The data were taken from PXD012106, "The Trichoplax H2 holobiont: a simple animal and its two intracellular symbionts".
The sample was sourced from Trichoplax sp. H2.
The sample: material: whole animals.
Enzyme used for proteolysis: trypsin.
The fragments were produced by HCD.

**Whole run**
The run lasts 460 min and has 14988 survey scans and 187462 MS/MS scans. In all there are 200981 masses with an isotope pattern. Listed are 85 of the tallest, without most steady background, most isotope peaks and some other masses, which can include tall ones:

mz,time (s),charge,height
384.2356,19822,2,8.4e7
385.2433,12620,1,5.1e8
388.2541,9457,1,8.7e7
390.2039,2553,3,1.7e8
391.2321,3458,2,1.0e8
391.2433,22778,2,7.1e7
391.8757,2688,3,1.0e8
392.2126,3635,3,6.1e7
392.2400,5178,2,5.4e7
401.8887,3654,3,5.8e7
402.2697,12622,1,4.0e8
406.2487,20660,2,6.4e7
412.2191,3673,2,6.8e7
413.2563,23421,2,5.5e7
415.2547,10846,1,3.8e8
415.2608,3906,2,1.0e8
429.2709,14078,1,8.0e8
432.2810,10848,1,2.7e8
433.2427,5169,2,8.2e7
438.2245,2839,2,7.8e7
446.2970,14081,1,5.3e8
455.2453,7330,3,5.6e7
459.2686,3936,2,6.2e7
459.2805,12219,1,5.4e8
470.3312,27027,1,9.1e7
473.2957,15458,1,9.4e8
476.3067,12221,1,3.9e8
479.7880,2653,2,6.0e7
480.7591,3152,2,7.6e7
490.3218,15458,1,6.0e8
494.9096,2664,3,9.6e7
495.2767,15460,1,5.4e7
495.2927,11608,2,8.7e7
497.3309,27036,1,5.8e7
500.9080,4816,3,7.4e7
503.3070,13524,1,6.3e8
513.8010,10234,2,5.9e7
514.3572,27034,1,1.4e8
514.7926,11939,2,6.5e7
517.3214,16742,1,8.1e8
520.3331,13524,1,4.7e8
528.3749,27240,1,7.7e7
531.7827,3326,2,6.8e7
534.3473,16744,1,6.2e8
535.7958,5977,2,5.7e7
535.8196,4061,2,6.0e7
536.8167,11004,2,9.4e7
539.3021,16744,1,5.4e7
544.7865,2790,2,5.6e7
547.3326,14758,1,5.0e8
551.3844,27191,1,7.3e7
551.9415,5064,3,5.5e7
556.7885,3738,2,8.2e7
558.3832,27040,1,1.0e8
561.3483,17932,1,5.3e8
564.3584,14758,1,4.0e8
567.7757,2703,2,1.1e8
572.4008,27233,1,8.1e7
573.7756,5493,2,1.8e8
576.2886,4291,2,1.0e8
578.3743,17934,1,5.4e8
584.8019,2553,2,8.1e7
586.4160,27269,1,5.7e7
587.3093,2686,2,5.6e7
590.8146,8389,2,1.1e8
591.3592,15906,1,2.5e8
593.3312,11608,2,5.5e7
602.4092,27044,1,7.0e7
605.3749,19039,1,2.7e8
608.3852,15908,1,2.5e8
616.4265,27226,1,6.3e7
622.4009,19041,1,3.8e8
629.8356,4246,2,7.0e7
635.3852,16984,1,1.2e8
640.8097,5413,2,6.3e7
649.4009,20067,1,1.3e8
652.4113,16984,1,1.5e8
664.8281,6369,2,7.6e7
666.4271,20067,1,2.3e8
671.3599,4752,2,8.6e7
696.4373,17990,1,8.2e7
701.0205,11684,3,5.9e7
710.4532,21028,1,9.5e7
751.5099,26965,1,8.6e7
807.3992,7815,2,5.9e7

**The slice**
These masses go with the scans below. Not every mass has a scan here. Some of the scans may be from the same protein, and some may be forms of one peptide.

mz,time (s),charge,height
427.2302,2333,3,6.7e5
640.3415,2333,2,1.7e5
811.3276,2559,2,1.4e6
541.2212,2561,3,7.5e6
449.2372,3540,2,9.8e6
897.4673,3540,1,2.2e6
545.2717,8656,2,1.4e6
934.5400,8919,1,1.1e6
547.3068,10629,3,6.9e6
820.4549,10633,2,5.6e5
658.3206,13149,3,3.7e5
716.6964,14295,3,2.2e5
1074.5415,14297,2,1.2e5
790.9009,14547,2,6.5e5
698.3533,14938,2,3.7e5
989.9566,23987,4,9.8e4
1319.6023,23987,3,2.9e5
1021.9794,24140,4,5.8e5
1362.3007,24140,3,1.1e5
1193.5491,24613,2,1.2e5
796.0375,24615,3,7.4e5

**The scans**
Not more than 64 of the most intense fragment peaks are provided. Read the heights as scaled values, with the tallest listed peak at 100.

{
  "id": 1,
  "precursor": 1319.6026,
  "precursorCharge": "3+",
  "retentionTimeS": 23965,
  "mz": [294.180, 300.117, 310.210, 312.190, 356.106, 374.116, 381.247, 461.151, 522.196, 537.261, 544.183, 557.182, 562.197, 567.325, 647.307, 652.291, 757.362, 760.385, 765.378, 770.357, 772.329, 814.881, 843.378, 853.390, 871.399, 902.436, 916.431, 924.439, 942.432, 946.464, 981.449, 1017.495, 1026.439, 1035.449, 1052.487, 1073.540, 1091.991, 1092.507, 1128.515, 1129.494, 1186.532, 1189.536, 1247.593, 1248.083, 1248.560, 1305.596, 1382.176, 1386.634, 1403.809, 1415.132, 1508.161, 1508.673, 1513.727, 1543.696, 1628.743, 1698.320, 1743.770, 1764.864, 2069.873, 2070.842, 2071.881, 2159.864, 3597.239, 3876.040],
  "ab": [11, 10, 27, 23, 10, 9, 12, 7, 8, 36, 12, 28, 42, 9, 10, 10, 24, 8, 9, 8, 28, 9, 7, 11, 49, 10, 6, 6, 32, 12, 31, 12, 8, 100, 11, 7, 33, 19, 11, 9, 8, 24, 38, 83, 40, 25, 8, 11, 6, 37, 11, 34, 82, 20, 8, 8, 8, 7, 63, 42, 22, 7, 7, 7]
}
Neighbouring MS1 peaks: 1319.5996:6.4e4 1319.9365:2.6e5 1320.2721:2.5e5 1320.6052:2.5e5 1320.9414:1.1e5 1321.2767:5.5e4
Leading candidate: TSEEDPIVAWGYDPTLLPNDDDPNIHASEIDFEGGK
Match confidence: 99%
Close rivals: none
Peak assignments:
294.18 int PTL-H2O
300.12 b3-H2O
310.21 int PIV
312.19 int PTL
356.11 int EED-H2O
374.12 int EED
381.25 int PIVA
461.15 int SEED
522.20 int WGYD
537.26 y5
544.18 b5-H2O
557.18 int PNDDD
562.20 b5
567.33 int PIVAW
652.29 y6
757.36 y14++
765.38 y7
772.33 b7
814.88 y15++
853.39 b8-H2O
871.40 b8
924.44 b9-H2O
942.43 b9
981.45 y9
1026.44 y19-H2O++
1035.45 y19++
1052.49 y10
1091.99 y20++
1128.52 b10
1189.54 y11
1247.59 y23++
1386.63 y25++
1415.13 y26++
1508.16 y27++
1508.67 y27++ 13C
1513.73 y14
1543.70 y28++
1628.74 y15
1698.32 y31++
1743.77 y16
2069.87 y19

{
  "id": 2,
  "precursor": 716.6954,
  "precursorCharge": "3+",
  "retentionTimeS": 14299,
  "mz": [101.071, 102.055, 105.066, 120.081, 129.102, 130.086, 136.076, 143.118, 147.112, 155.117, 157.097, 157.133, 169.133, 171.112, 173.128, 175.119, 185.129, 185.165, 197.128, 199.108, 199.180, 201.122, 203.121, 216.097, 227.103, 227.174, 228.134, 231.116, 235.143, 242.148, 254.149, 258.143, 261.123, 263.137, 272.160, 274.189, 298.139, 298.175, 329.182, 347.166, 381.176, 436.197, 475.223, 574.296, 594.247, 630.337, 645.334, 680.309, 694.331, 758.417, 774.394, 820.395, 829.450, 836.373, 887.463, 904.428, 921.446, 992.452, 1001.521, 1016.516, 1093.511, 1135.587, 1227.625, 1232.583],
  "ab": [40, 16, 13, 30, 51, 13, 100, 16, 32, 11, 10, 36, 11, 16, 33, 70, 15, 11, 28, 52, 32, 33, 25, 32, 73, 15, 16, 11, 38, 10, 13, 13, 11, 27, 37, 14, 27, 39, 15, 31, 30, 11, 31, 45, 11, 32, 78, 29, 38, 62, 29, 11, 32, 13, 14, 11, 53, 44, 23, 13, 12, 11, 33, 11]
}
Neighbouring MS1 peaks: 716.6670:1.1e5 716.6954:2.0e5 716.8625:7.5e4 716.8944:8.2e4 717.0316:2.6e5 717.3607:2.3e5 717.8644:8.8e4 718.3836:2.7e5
Leading candidate: VYTMNALQPEATAIAVQGDR
Match confidence: 99%
Close rivals: none
Peak assignments:
101.07 Imm-Q
102.06 Imm-E
136.08 Imm-Y
175.12 y1
235.14 a2
263.14 b2
298.14 int PEA
347.17 y3
475.22 y4
574.30 y5
645.33 y6
680.31 b6
758.42 y7
829.45 y8
904.43 b8-NH3
921.45 b8
1001.52 y10
1227.63 y12

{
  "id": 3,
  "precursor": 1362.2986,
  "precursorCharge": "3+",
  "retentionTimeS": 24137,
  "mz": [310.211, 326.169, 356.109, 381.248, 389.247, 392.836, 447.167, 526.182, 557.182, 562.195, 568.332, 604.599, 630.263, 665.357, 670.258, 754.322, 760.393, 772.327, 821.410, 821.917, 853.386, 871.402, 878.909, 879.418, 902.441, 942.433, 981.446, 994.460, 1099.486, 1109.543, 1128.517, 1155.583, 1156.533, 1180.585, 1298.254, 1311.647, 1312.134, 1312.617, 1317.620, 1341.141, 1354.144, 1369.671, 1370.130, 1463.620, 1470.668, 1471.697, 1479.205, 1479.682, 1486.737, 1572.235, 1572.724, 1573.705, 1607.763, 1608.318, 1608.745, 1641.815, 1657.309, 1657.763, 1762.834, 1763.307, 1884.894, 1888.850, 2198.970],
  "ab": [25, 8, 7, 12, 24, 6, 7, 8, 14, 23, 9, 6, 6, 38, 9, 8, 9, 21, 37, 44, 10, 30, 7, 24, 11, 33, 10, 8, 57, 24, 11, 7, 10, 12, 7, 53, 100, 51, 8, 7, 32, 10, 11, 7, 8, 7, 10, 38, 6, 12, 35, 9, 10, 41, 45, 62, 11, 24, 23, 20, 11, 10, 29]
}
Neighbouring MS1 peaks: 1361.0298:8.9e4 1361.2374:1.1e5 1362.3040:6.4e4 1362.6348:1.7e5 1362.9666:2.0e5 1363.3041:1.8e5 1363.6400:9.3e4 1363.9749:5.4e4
Against scan 1, the neutral mass is about 128.09 Da heavier. The peaks in common include scan 1's b5, b7, b8, b9 and b10. Moved by the same mass: scan 1's y5 to 665.36 (y6 here), y9 to 1109.54 (y10 here), y10 to 1180.59 (y11 here), y11 to 1317.62 (y12 here), y14 to 1641.82 (y15 here).
Leading candidate: TSEEDPIVAWGYDPTLLPNDDDPNIHASEIDFEGGKK
Match confidence: 90%
Close rivals: none
Peak assignments:
310.21 int PIV
326.17 int DPI
381.25 int PIVA
389.25 y4
447.17 b4
557.18 int PNDDD
562.20 b5
665.36 y6
754.32 b7-H2O
772.33 b7
821.41 y15++
821.92 y15++ 13C
853.39 b8-H2O
871.40 b8
878.91 y16++
942.43 b9
1099.49 y20++
1109.54 y10
1128.52 b10
1180.59 y11
1311.65 y24++
1317.62 y12
1463.62 b13
1470.67 y27-NH3++
1479.21 y27++
1479.68 b27-H2O++
1572.24 y28++
1572.72 y28++ 13C
1607.76 y29++
1641.82 y15
1657.31 y30++

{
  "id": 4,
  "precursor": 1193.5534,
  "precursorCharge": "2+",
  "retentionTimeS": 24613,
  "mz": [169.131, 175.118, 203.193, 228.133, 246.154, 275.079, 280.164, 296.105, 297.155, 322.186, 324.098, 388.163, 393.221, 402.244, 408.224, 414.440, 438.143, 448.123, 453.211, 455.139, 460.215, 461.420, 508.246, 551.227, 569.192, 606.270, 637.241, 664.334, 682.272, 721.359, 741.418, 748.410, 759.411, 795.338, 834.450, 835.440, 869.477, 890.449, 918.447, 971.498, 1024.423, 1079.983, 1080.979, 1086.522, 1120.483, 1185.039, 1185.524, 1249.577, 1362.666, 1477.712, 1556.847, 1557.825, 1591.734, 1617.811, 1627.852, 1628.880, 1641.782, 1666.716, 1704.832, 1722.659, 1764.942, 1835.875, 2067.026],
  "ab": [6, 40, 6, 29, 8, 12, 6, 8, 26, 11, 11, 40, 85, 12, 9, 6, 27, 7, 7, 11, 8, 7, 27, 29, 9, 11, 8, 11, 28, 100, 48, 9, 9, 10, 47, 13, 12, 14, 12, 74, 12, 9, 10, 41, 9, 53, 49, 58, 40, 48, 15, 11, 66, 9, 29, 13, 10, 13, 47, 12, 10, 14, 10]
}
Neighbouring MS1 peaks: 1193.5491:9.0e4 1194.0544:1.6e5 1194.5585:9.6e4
Leading candidate: INC[Carbamidomethyl]YMLNDIYDHLGGVDAFR
Match confidence: 99%
Close rivals: none
Peak assignments:
175.12 y1
228.13 b2
275.08 int NC[Carbamidomethyl]
296.11 int C[Carbamidomethyl]Y-CO
322.19 y2
324.10 int C[Carbamidomethyl]Y
388.16 b3
393.22 y3
438.14 int NC[Carbamidomethyl]Y
455.14 int C[Carbamidomethyl]YM
508.25 y4
551.23 b4
664.33 y6
682.27 b5
721.36 y7
795.34 b6
834.45 y8
918.45 y16++
971.50 y9
1024.42 b8
1079.98 y18++
1086.52 y10
1120.48 b9-NH3
1185.04 precursor-NH3++
1249.58 y11
1362.67 y12
1477.71 y13
1591.73 y14
1704.83 y15
1835.88 y16

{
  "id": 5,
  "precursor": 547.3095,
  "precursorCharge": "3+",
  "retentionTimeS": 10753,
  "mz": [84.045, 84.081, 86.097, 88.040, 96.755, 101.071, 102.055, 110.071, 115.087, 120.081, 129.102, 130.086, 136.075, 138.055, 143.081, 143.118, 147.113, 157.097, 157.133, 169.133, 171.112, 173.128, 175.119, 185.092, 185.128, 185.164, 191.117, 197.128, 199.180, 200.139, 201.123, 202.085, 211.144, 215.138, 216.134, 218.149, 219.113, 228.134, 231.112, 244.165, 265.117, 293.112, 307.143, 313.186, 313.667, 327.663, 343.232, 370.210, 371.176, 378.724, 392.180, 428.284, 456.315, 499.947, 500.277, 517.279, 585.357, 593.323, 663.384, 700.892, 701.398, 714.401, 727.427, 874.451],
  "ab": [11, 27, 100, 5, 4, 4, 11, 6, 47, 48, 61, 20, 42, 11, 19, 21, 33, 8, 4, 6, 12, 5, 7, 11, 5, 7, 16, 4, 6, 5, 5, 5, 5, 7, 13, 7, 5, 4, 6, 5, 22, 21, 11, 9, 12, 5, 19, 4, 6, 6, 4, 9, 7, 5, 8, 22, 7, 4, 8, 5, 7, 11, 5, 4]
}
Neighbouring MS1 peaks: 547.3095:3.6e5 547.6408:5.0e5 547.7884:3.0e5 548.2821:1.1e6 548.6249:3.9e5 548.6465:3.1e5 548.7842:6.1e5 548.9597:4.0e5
Leading candidate: AAPSKPFNIEELPVK
Match confidence: 90%
Close rivals: none
Peak assignments:
84.05 Imm-E-H2O
84.08 Imm-K-NH3
86.10 Imm-L/I
102.06 Imm-E
115.09 a2
120.08 Imm-F
129.10 y1-H2O
130.09 y1-NH3
143.08 b2
147.11 y1
228.13 b5++
313.19 int PSK
343.23 y3
456.32 y4
499.95 y13+++
500.28 y13+++ 13C
585.36 y5
593.32 y10++
700.89 y12++
701.40 y12++ 13C
714.40 y6

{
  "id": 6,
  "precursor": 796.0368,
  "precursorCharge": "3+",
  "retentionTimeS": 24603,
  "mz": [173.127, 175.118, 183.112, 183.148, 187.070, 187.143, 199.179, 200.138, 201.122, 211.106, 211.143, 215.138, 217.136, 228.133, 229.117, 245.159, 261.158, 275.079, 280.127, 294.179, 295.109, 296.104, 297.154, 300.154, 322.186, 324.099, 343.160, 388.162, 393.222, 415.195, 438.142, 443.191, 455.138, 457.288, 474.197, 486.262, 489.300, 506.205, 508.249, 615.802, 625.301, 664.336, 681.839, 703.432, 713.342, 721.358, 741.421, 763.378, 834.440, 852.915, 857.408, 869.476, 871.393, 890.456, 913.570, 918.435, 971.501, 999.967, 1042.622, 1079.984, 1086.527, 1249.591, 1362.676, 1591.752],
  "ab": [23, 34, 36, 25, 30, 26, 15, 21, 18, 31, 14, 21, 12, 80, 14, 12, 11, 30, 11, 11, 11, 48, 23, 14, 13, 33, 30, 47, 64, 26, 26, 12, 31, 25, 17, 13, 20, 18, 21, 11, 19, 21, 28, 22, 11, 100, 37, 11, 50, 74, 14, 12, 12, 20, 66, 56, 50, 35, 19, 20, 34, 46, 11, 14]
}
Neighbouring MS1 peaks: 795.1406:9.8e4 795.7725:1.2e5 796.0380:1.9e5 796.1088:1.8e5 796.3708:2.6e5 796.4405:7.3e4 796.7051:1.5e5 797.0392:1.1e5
The same neutral mass as scan 4, at another charge and at about the same time. The peaks in common include that scan's y8, y9, y10, y11, y12, y14, y16++ and y18++.
Leading candidate: INC[Carbamidomethyl]YMLNDIYDHLGGVDAFR
Match confidence: 99%
Close rivals: none
Peak assignments:
175.12 y1
200.14 a2
201.12 int DI-CO
211.11 b2-NH3
228.13 b2
229.12 int DI
275.08 int NC[Carbamidomethyl]
295.11 int YM
296.10 int C[Carbamidomethyl]Y-CO
322.19 y2
324.10 int C[Carbamidomethyl]Y
343.16 int LND
388.16 b3
393.22 y3
438.14 int NC[Carbamidomethyl]Y
455.14 int C[Carbamidomethyl]YM
474.20 int MLND
508.25 y4
625.30 y11++
664.34 y6
681.84 y12++
721.36 y7
834.44 y8
852.92 y15++
918.44 y16++
971.50 y9
999.97 y17++
1079.98 y18++
1086.53 y10
1249.59 y11
1362.68 y12
1591.75 y14
Likely also present: DALDANIKQNFLEPLTLLQTK/3 at m/z 795.77, with b2 187.07, b3 300.15, y4 489.30, y6 703.43, b7 713.34, y8 913.57

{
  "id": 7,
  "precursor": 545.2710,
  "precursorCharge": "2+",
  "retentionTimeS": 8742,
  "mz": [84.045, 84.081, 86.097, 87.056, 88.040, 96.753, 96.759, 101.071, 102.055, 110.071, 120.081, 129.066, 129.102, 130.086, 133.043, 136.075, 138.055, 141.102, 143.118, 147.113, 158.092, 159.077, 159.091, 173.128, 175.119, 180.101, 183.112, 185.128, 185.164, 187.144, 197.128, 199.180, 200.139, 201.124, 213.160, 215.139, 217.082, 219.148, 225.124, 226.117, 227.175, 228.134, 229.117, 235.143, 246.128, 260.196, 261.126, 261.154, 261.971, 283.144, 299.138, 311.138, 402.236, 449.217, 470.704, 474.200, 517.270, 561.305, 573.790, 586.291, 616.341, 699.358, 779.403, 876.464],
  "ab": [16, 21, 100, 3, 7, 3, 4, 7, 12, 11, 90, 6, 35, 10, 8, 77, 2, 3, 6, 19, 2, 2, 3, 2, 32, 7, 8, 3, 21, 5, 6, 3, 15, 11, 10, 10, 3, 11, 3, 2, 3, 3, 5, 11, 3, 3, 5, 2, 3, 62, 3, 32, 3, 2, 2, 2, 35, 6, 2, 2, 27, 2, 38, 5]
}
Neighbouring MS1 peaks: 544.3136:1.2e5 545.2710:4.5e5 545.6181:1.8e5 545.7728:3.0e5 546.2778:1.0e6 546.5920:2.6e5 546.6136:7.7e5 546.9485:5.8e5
Leading candidate: FYYVGAVDR
Match confidence: 95%
Close rivals: none
Peak assignments:
88.04 Imm-D
101.07 int GA-CO
120.08 Imm-F
129.07 int GA
136.08 Imm-Y
158.09 y1-NH3
175.12 y1
228.13 int VGA
283.14 a2
311.14 b2
474.20 b3
517.27 y5
616.34 y6
779.40 y7

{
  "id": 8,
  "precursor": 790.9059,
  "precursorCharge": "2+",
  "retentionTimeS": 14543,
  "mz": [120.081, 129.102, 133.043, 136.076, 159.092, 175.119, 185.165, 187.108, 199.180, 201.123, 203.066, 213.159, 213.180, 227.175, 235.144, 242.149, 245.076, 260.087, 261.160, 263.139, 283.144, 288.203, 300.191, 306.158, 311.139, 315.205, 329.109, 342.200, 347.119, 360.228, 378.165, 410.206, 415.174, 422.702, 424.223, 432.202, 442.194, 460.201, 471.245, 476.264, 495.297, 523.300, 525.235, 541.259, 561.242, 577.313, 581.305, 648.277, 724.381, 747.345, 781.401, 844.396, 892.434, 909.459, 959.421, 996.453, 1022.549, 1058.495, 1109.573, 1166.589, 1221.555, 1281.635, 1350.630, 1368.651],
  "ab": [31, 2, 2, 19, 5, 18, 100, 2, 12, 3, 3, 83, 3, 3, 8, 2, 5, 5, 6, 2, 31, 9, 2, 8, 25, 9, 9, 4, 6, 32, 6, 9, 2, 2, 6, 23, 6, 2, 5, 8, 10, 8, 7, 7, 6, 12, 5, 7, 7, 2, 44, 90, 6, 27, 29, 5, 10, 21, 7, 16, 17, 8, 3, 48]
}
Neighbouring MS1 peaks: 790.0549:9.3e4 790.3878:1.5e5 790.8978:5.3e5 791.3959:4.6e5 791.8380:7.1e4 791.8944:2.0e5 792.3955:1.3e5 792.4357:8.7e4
Leading candidate: IVSDGSIQGFTGLMR
Match confidence: 99%
Close rivals: none
Peak assignments:
120.08 Imm-F
175.12 y1
185.17 a2
187.11 int VS
201.12 int SI
203.07 int SD
213.16 b2
242.15 int IQ
260.09 int SDG
300.19 b3
306.16 y2
347.12 int SDGS
476.26 y4
541.26 b6-H2O
577.31 y5
724.38 y6
781.40 y7
892.43 y8-NH3
909.46 y8
1022.55 y9
1109.57 y10
1166.59 y11
1281.64 y12
1350.63 y13-H2O
1368.65 y13
Likely also present: VLFYVDPVSEPC[Carbamidomethyl]R/2 at m/z 790.89, with b3 360.23, y3 432.20, y4 561.24, y5 648.28, y6 747.35, y7 844.40, y8 959.42, y9 1058.50, y10 1221.56

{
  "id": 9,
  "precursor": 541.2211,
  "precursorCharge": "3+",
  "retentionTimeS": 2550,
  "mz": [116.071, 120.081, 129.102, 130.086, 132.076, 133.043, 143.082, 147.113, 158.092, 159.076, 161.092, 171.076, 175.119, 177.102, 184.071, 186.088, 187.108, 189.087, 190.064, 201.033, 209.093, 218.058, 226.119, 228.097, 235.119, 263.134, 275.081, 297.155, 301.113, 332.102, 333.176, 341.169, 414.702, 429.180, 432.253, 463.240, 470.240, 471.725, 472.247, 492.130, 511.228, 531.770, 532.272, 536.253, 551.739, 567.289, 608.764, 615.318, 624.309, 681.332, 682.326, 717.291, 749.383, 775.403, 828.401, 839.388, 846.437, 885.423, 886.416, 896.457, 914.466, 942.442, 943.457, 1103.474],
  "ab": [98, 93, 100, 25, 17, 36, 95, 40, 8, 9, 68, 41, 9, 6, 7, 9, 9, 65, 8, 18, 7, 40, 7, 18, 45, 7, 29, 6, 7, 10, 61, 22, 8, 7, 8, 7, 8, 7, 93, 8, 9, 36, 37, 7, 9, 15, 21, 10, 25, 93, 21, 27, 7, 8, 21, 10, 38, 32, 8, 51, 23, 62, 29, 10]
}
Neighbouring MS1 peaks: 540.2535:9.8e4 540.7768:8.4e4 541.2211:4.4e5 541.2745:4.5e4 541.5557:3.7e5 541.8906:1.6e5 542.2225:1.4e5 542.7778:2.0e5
Leading candidate: STGC[Carbamidomethyl]NC[Carbamidomethyl]GGFGGPHGEK
Match confidence: 99%
Close rivals: none
Peak assignments:
120.08 Imm-F
129.10 y1-H2O
130.09 y1-NH3
133.04 Imm-C(cam)
147.11 y1
159.08 int TG
161.09 a2
171.08 b2-H2O
189.09 b2
190.06 int GC[Carbamidomethyl]-CO
218.06 int GC[Carbamidomethyl]
228.10 b3-H2O
235.12 int PH
275.08 int C[Carbamidomethyl]N
332.10 int GC[Carbamidomethyl]N
333.18 y3
341.17 y7++
414.70 y8++
470.24 y4
471.73 y10++
492.13 int GC[Carbamidomethyl]NC[Carbamidomethyl]
551.74 y11++
567.29 y5
608.76 y12++
624.31 y6
681.33 y7
717.29 y14++
828.40 y8
885.42 y9
942.44 y10

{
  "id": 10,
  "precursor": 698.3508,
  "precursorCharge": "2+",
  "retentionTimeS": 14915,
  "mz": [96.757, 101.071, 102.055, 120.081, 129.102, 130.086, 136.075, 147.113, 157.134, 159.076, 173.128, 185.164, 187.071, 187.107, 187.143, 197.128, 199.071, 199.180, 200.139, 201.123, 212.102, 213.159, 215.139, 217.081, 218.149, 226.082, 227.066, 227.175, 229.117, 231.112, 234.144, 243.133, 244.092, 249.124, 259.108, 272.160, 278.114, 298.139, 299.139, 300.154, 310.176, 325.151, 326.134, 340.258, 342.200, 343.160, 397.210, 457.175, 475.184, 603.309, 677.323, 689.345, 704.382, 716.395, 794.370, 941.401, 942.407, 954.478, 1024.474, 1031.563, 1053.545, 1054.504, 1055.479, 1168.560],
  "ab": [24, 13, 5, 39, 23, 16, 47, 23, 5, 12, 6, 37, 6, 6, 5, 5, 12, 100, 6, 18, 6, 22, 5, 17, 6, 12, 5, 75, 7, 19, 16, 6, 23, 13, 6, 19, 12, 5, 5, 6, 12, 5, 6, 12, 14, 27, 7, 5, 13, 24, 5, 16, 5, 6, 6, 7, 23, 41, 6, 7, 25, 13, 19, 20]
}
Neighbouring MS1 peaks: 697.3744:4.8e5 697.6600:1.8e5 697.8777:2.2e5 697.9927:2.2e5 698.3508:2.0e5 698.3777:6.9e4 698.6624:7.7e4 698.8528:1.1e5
Leading candidate: QDVVSYLEEVSK
Match confidence: 99%
Close rivals: none
Peak assignments:
101.07 a1
102.06 Imm-E
129.10 y1-H2O
130.09 y1-NH3
136.08 Imm-Y
147.11 y1
226.08 b2-H2O
227.07 b2-NH3
234.14 y2
244.09 b2
325.15 b3-H2O
326.13 b3-NH3
343.16 b3
689.35 precursor-H2O++
704.38 y6
954.48 y8
1053.55 y9

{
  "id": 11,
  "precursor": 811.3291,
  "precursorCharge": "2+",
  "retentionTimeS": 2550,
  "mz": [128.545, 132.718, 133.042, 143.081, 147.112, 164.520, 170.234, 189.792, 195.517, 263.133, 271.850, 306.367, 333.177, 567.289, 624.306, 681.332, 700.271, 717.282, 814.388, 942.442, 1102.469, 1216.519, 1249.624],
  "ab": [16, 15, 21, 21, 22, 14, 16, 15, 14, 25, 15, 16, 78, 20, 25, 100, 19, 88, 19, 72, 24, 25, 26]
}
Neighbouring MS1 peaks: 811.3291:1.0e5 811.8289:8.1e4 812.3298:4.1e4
Same neutral mass as scan 9, at another charge and at about the same time. Recurring here: scan 9's y1, y3, y5, y6, y7, y10 and y14++.
Leading candidate: STGC[Carbamidomethyl]NC[Carbamidomethyl]GGFGGPHGEK
Match confidence: 99%
Close rivals: none
Peak assignments:
133.04 Imm-C(cam)
147.11 y1
333.18 y3
567.29 y5
624.31 y6
681.33 y7
717.28 y14++
942.44 y10
1102.47 y11
1216.52 y12

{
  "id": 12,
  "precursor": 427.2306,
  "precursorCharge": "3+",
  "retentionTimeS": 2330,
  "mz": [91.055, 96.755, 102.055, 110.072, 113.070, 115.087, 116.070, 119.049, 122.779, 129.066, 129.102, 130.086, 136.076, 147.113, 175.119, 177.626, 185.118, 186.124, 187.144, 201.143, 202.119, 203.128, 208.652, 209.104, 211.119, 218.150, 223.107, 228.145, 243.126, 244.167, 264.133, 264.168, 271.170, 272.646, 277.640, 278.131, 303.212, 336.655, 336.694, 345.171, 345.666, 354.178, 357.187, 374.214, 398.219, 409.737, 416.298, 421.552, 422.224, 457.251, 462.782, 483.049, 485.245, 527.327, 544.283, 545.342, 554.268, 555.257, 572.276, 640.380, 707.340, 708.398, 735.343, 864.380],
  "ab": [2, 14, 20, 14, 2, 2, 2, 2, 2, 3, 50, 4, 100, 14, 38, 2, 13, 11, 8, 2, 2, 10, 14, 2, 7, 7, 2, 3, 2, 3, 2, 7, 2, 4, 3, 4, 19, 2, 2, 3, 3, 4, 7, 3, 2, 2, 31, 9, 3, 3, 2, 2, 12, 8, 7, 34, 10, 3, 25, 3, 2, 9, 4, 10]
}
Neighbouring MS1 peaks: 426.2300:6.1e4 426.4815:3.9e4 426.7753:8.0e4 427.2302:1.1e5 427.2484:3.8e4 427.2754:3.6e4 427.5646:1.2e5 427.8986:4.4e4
Leading candidate: AREQSYEIKR
Match confidence: 99%
Close rivals: none
Peak assignments:
102.06 Imm-E
136.08 Imm-Y
175.12 y1
208.65 y3++
211.12 b2-NH3
228.15 b2
243.13 b4++
264.17 y4-H2O++
277.64 b5-H2O++
278.13 b5-NH3++
303.21 y2
357.19 b3
398.22 y6++
416.30 y3
421.55 precursor-NH3+++
457.25 a4
485.25 b4
527.33 y4-H2O
544.28 b9-H2O++
545.34 y4
554.27 b5-H2O
555.26 b5-NH3
572.28 b5
708.40 y5
735.34 b6
864.38 b7

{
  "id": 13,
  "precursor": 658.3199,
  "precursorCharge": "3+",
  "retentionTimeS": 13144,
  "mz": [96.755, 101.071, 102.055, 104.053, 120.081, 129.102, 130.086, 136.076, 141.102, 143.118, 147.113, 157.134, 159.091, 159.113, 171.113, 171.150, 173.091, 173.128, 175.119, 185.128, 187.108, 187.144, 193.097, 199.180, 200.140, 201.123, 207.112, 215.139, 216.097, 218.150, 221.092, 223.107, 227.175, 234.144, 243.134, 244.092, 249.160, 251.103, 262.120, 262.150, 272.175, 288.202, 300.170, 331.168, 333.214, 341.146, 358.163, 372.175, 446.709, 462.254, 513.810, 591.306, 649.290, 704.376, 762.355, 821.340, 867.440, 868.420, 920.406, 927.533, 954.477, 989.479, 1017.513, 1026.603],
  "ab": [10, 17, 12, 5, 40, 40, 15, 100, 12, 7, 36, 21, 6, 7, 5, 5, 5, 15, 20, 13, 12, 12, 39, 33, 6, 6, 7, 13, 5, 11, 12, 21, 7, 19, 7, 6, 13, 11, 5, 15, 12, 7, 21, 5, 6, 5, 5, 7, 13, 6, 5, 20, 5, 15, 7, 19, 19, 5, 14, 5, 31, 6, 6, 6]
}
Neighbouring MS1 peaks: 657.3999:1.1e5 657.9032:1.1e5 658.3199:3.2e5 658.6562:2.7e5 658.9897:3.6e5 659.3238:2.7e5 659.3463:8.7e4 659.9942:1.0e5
Compared with scan 10, the neutral mass is about 577.25 Da heavier. The peaks in common include that scan's y1, y2, y6 and y8. Moved by the same mass: that scan's b2 to 821.34 (b7 here), b3 to 920.41 (b8 here).
Leading candidate: GYDNKQDVVSYLEEVSK
Match confidence: 99%
Close rivals: none
Peak assignments:
101.07 Imm-Q
102.06 Imm-E
129.10 y1-H2O
130.09 y1-NH3
136.08 Imm-Y
147.11 y1
193.10 a2
221.09 b2
234.14 y2
333.21 y3
358.16 int EEV
372.18 int LEE
462.25 y4
591.31 y5
704.38 y6
821.34 b7
867.44 y7
868.42 y15-NH3++
920.41 b8
954.48 y8

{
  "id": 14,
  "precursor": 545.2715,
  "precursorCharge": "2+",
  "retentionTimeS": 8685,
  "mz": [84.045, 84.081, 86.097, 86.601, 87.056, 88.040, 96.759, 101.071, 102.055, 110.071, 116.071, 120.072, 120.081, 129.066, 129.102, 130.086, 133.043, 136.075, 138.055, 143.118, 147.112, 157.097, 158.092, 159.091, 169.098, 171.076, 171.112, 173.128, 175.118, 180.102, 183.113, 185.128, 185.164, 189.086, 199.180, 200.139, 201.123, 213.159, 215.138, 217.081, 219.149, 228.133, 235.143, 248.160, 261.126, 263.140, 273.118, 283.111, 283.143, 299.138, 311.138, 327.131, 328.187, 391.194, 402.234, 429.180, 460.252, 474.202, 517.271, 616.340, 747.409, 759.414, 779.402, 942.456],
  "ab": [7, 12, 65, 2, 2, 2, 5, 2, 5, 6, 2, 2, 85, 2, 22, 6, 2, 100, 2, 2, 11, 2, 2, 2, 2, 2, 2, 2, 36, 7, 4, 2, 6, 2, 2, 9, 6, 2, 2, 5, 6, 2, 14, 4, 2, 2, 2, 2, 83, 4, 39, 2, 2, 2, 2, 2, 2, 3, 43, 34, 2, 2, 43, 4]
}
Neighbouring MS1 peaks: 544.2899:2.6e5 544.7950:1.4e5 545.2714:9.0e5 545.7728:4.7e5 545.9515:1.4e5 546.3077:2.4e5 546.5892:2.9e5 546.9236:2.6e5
The same precursor as scan 7. The peaks in common include scan 7's b2, b3, y1, y5, y6 and y7.
Leading candidate: FYYVGAVDR
Match confidence: 99%
Close rivals: none
Peak assignments:
88.04 Imm-D
101.07 int GA-CO
120.08 Imm-F
129.07 int GA
129.10 int VG-CO
136.08 Imm-Y
143.12 int AV-CO
157.10 int VG
158.09 y1-NH3
171.11 int AV
175.12 y1
228.13 int VGA
235.14 int YV-CO
263.14 int YV
273.12 y2-NH3
283.14 a2
299.14 int YY-CO
311.14 b2
327.13 int YY
391.19 int YVGA
460.25 y4
474.20 b3
517.27 y5
616.34 y6
779.40 y7

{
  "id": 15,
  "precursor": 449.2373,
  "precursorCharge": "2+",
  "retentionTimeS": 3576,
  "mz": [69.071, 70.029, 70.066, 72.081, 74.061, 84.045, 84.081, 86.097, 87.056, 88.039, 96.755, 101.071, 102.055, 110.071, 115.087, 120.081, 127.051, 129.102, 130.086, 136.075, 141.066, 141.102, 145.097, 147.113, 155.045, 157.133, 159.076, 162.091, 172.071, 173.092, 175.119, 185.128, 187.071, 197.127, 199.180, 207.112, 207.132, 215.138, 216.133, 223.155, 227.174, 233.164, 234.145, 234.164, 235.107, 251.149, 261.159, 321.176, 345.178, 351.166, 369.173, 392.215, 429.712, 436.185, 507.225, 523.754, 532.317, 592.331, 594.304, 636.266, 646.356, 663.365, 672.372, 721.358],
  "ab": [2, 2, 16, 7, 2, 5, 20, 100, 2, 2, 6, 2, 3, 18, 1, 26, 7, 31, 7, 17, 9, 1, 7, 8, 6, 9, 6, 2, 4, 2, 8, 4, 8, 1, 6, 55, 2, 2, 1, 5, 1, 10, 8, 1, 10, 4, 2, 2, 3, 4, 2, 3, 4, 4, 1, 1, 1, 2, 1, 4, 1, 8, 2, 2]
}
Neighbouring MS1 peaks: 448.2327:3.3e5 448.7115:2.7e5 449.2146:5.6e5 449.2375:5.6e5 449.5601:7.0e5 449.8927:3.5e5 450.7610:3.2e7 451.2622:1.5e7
Leading candidate: SFATVASSK
Match confidence: 99%
Close rivals: none
Peak assignments:
72.08 Imm-V
74.06 Imm-T
84.08 Imm-K-NH3
120.08 Imm-F
129.10 y1-H2O
130.09 y1-NH3
147.11 y1
207.11 a2
216.13 y2-H2O
234.15 y2
235.11 b2
321.18 y3
345.18 int VASS
392.22 y4
592.33 y6
663.37 y7

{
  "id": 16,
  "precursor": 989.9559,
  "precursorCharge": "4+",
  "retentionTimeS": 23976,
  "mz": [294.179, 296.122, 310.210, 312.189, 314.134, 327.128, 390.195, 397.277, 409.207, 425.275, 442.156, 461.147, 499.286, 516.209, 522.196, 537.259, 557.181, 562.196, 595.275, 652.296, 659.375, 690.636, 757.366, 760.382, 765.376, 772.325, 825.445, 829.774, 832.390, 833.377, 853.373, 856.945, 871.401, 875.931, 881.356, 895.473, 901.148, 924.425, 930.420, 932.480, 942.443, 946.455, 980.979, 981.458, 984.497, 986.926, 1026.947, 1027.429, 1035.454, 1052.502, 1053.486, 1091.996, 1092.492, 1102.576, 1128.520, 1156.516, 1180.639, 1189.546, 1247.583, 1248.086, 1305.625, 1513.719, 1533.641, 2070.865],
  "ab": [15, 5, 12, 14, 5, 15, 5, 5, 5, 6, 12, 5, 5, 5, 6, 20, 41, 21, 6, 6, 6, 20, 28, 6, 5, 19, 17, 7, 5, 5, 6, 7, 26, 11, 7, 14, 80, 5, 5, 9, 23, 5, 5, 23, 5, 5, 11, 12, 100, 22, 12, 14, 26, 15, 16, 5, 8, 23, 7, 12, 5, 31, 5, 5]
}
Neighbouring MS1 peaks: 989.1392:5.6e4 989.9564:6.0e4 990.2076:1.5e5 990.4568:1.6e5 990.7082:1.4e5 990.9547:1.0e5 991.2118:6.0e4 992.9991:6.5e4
The same neutral mass as scan 1, in a different charge state and at about the same time. Shared peaks include scan 1's y9, y10, y11, y14, y14++, y19++, y20++ and y23++.
Leading candidate: TSEEDPIVAWGYDPTLLPNDDDPNIHASEIDFEGGK
Match confidence: 90%
Close rivals: none
Peak assignments:
294.18 int PTL-H2O
296.12 int DPT-H2O
310.21 int PIV
312.19 int PTL
314.13 int DPT
327.13 int PND
390.20 y4
425.28 int PTLL
442.16 int PNDD
461.15 int SEED
522.20 int WGYD
537.26 y5
557.18 int PNDDD
562.20 b5
595.28 y11++
652.30 y6
690.64 y19+++
757.37 y14++
765.38 y7
772.33 b7
871.40 b8
924.43 b9-H2O
942.44 b9
981.46 y9
986.93 y18++
1026.95 y19-NH3++
1035.45 y19++
1052.50 y10
1092.00 y20++
1092.49 y20++ 13C
1128.52 b10
1189.55 y11
1247.58 y23++
1248.09 y23++ 13C
1513.72 y14

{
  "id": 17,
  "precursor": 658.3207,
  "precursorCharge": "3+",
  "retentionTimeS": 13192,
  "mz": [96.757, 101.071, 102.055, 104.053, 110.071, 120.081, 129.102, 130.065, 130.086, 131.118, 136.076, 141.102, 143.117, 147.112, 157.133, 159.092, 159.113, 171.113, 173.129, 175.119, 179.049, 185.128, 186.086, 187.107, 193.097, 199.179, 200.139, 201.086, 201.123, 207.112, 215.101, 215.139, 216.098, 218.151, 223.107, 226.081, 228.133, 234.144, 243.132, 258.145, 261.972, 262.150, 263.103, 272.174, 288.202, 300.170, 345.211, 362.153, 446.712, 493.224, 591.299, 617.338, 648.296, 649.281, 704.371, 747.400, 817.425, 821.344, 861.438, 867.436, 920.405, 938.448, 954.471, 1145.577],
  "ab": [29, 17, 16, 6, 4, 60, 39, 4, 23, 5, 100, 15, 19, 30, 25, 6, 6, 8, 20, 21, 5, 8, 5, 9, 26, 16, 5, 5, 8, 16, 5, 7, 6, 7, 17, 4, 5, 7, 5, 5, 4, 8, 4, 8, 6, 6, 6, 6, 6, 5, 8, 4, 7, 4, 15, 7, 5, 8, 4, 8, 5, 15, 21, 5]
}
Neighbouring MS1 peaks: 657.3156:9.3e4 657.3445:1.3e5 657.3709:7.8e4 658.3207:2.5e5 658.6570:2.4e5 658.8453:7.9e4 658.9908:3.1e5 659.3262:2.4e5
The same precursor as scan 13. Recurring here: that scan's b7, b8, y1, y2, y5, y6, y7 and y8.
Leading candidate: GYDNKQDVVSYLEEVSK
Match confidence: 99%
Close rivals: none
Peak assignments:
101.07 Imm-Q
102.06 Imm-E
129.10 y1-H2O
130.09 y1-NH3
136.08 Imm-Y
147.11 y1
193.10 a2
234.14 y2
493.22 int SYLE
591.30 y5
704.37 y6
821.34 b7
867.44 y7
920.41 b8
954.47 y8

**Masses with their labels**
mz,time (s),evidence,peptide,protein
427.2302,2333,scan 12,AREQSYEIKR,Amidohydrolase 3 domain-containing protein (B3SCP8)
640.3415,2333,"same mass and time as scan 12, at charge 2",AREQSYEIKR,Amidohydrolase 3 domain-containing protein (B3SCP8)
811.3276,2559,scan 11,STGC[Carbamidomethyl]NC[Carbamidomethyl]GGFGGPHGEK,Amidohydrolase 3 domain-containing protein (B3SCP8)
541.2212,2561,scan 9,STGC[Carbamidomethyl]NC[Carbamidomethyl]GGFGGPHGEK,Amidohydrolase 3 domain-containing protein (B3SCP8)
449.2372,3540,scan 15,SFATVASSK,Amidohydrolase 3 domain-containing protein (B3SCP8)
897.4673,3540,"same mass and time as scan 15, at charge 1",SFATVASSK,Amidohydrolase 3 domain-containing protein (B3SCP8)
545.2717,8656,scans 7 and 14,FYYVGAVDR,Amidohydrolase 3 domain-containing protein (B3SCP8)
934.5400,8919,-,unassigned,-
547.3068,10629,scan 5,AAPSKPFNIEELPVK,Amidohydrolase 3 domain-containing protein (B3SCP8)
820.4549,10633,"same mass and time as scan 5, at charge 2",AAPSKPFNIEELPVK,Amidohydrolase 3 domain-containing protein (B3SCP8)
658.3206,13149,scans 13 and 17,GYDNKQDVVSYLEEVSK,Amidohydrolase 3 domain-containing protein (B3SCP8)
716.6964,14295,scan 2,VYTMNALQPEATAIAVQGDR,Amidohydrolase 3 domain-containing protein (B3SCP8)
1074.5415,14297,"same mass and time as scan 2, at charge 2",VYTMNALQPEATAIAVQGDR,Amidohydrolase 3 domain-containing protein (B3SCP8)
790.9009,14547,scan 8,IVSDGSIQGFTGLMR,Amidohydrolase 3 domain-containing protein (B3SCP8)
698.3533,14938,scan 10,QDVVSYLEEVSK,Amidohydrolase 3 domain-containing protein (B3SCP8)
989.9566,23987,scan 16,TSEEDPIVAWGYDPTLLPNDDDPNIHASEIDFEGGK,Amidohydrolase 3 domain-containing protein (B3SCP8)
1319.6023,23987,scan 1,TSEEDPIVAWGYDPTLLPNDDDPNIHASEIDFEGGK,Amidohydrolase 3 domain-containing protein (B3SCP8)
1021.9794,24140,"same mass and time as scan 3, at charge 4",TSEEDPIVAWGYDPTLLPNDDDPNIHASEIDFEGGKK,Amidohydrolase 3 domain-containing protein (B3SCP8)
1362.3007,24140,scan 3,TSEEDPIVAWGYDPTLLPNDDDPNIHASEIDFEGGKK,Amidohydrolase 3 domain-containing protein (B3SCP8)
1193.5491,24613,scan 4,INC[Carbamidomethyl]YMLNDIYDHLGGVDAFR,Amidohydrolase 3 domain-containing protein (B3SCP8)
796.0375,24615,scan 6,INC[Carbamidomethyl]YMLNDIYDHLGGVDAFR,Amidohydrolase 3 domain-containing protein (B3SCP8)

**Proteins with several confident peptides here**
- Scans 1, 2, 3, 4, 5, 6, 7, 8, 9, 10, 11, 12, 13, 14, 15, 16 and 17: 12 peptides of Amidohydrolase 3 domain-containing protein (TRIADDRAFT_62053, B3SCP8, Trichoplax adhaerens). These scans cover residues 8-23, 40-54, 61-80, 96-105, 132-140, 153-206, 276-284, 317-336 and 353-367 of its 601 residues.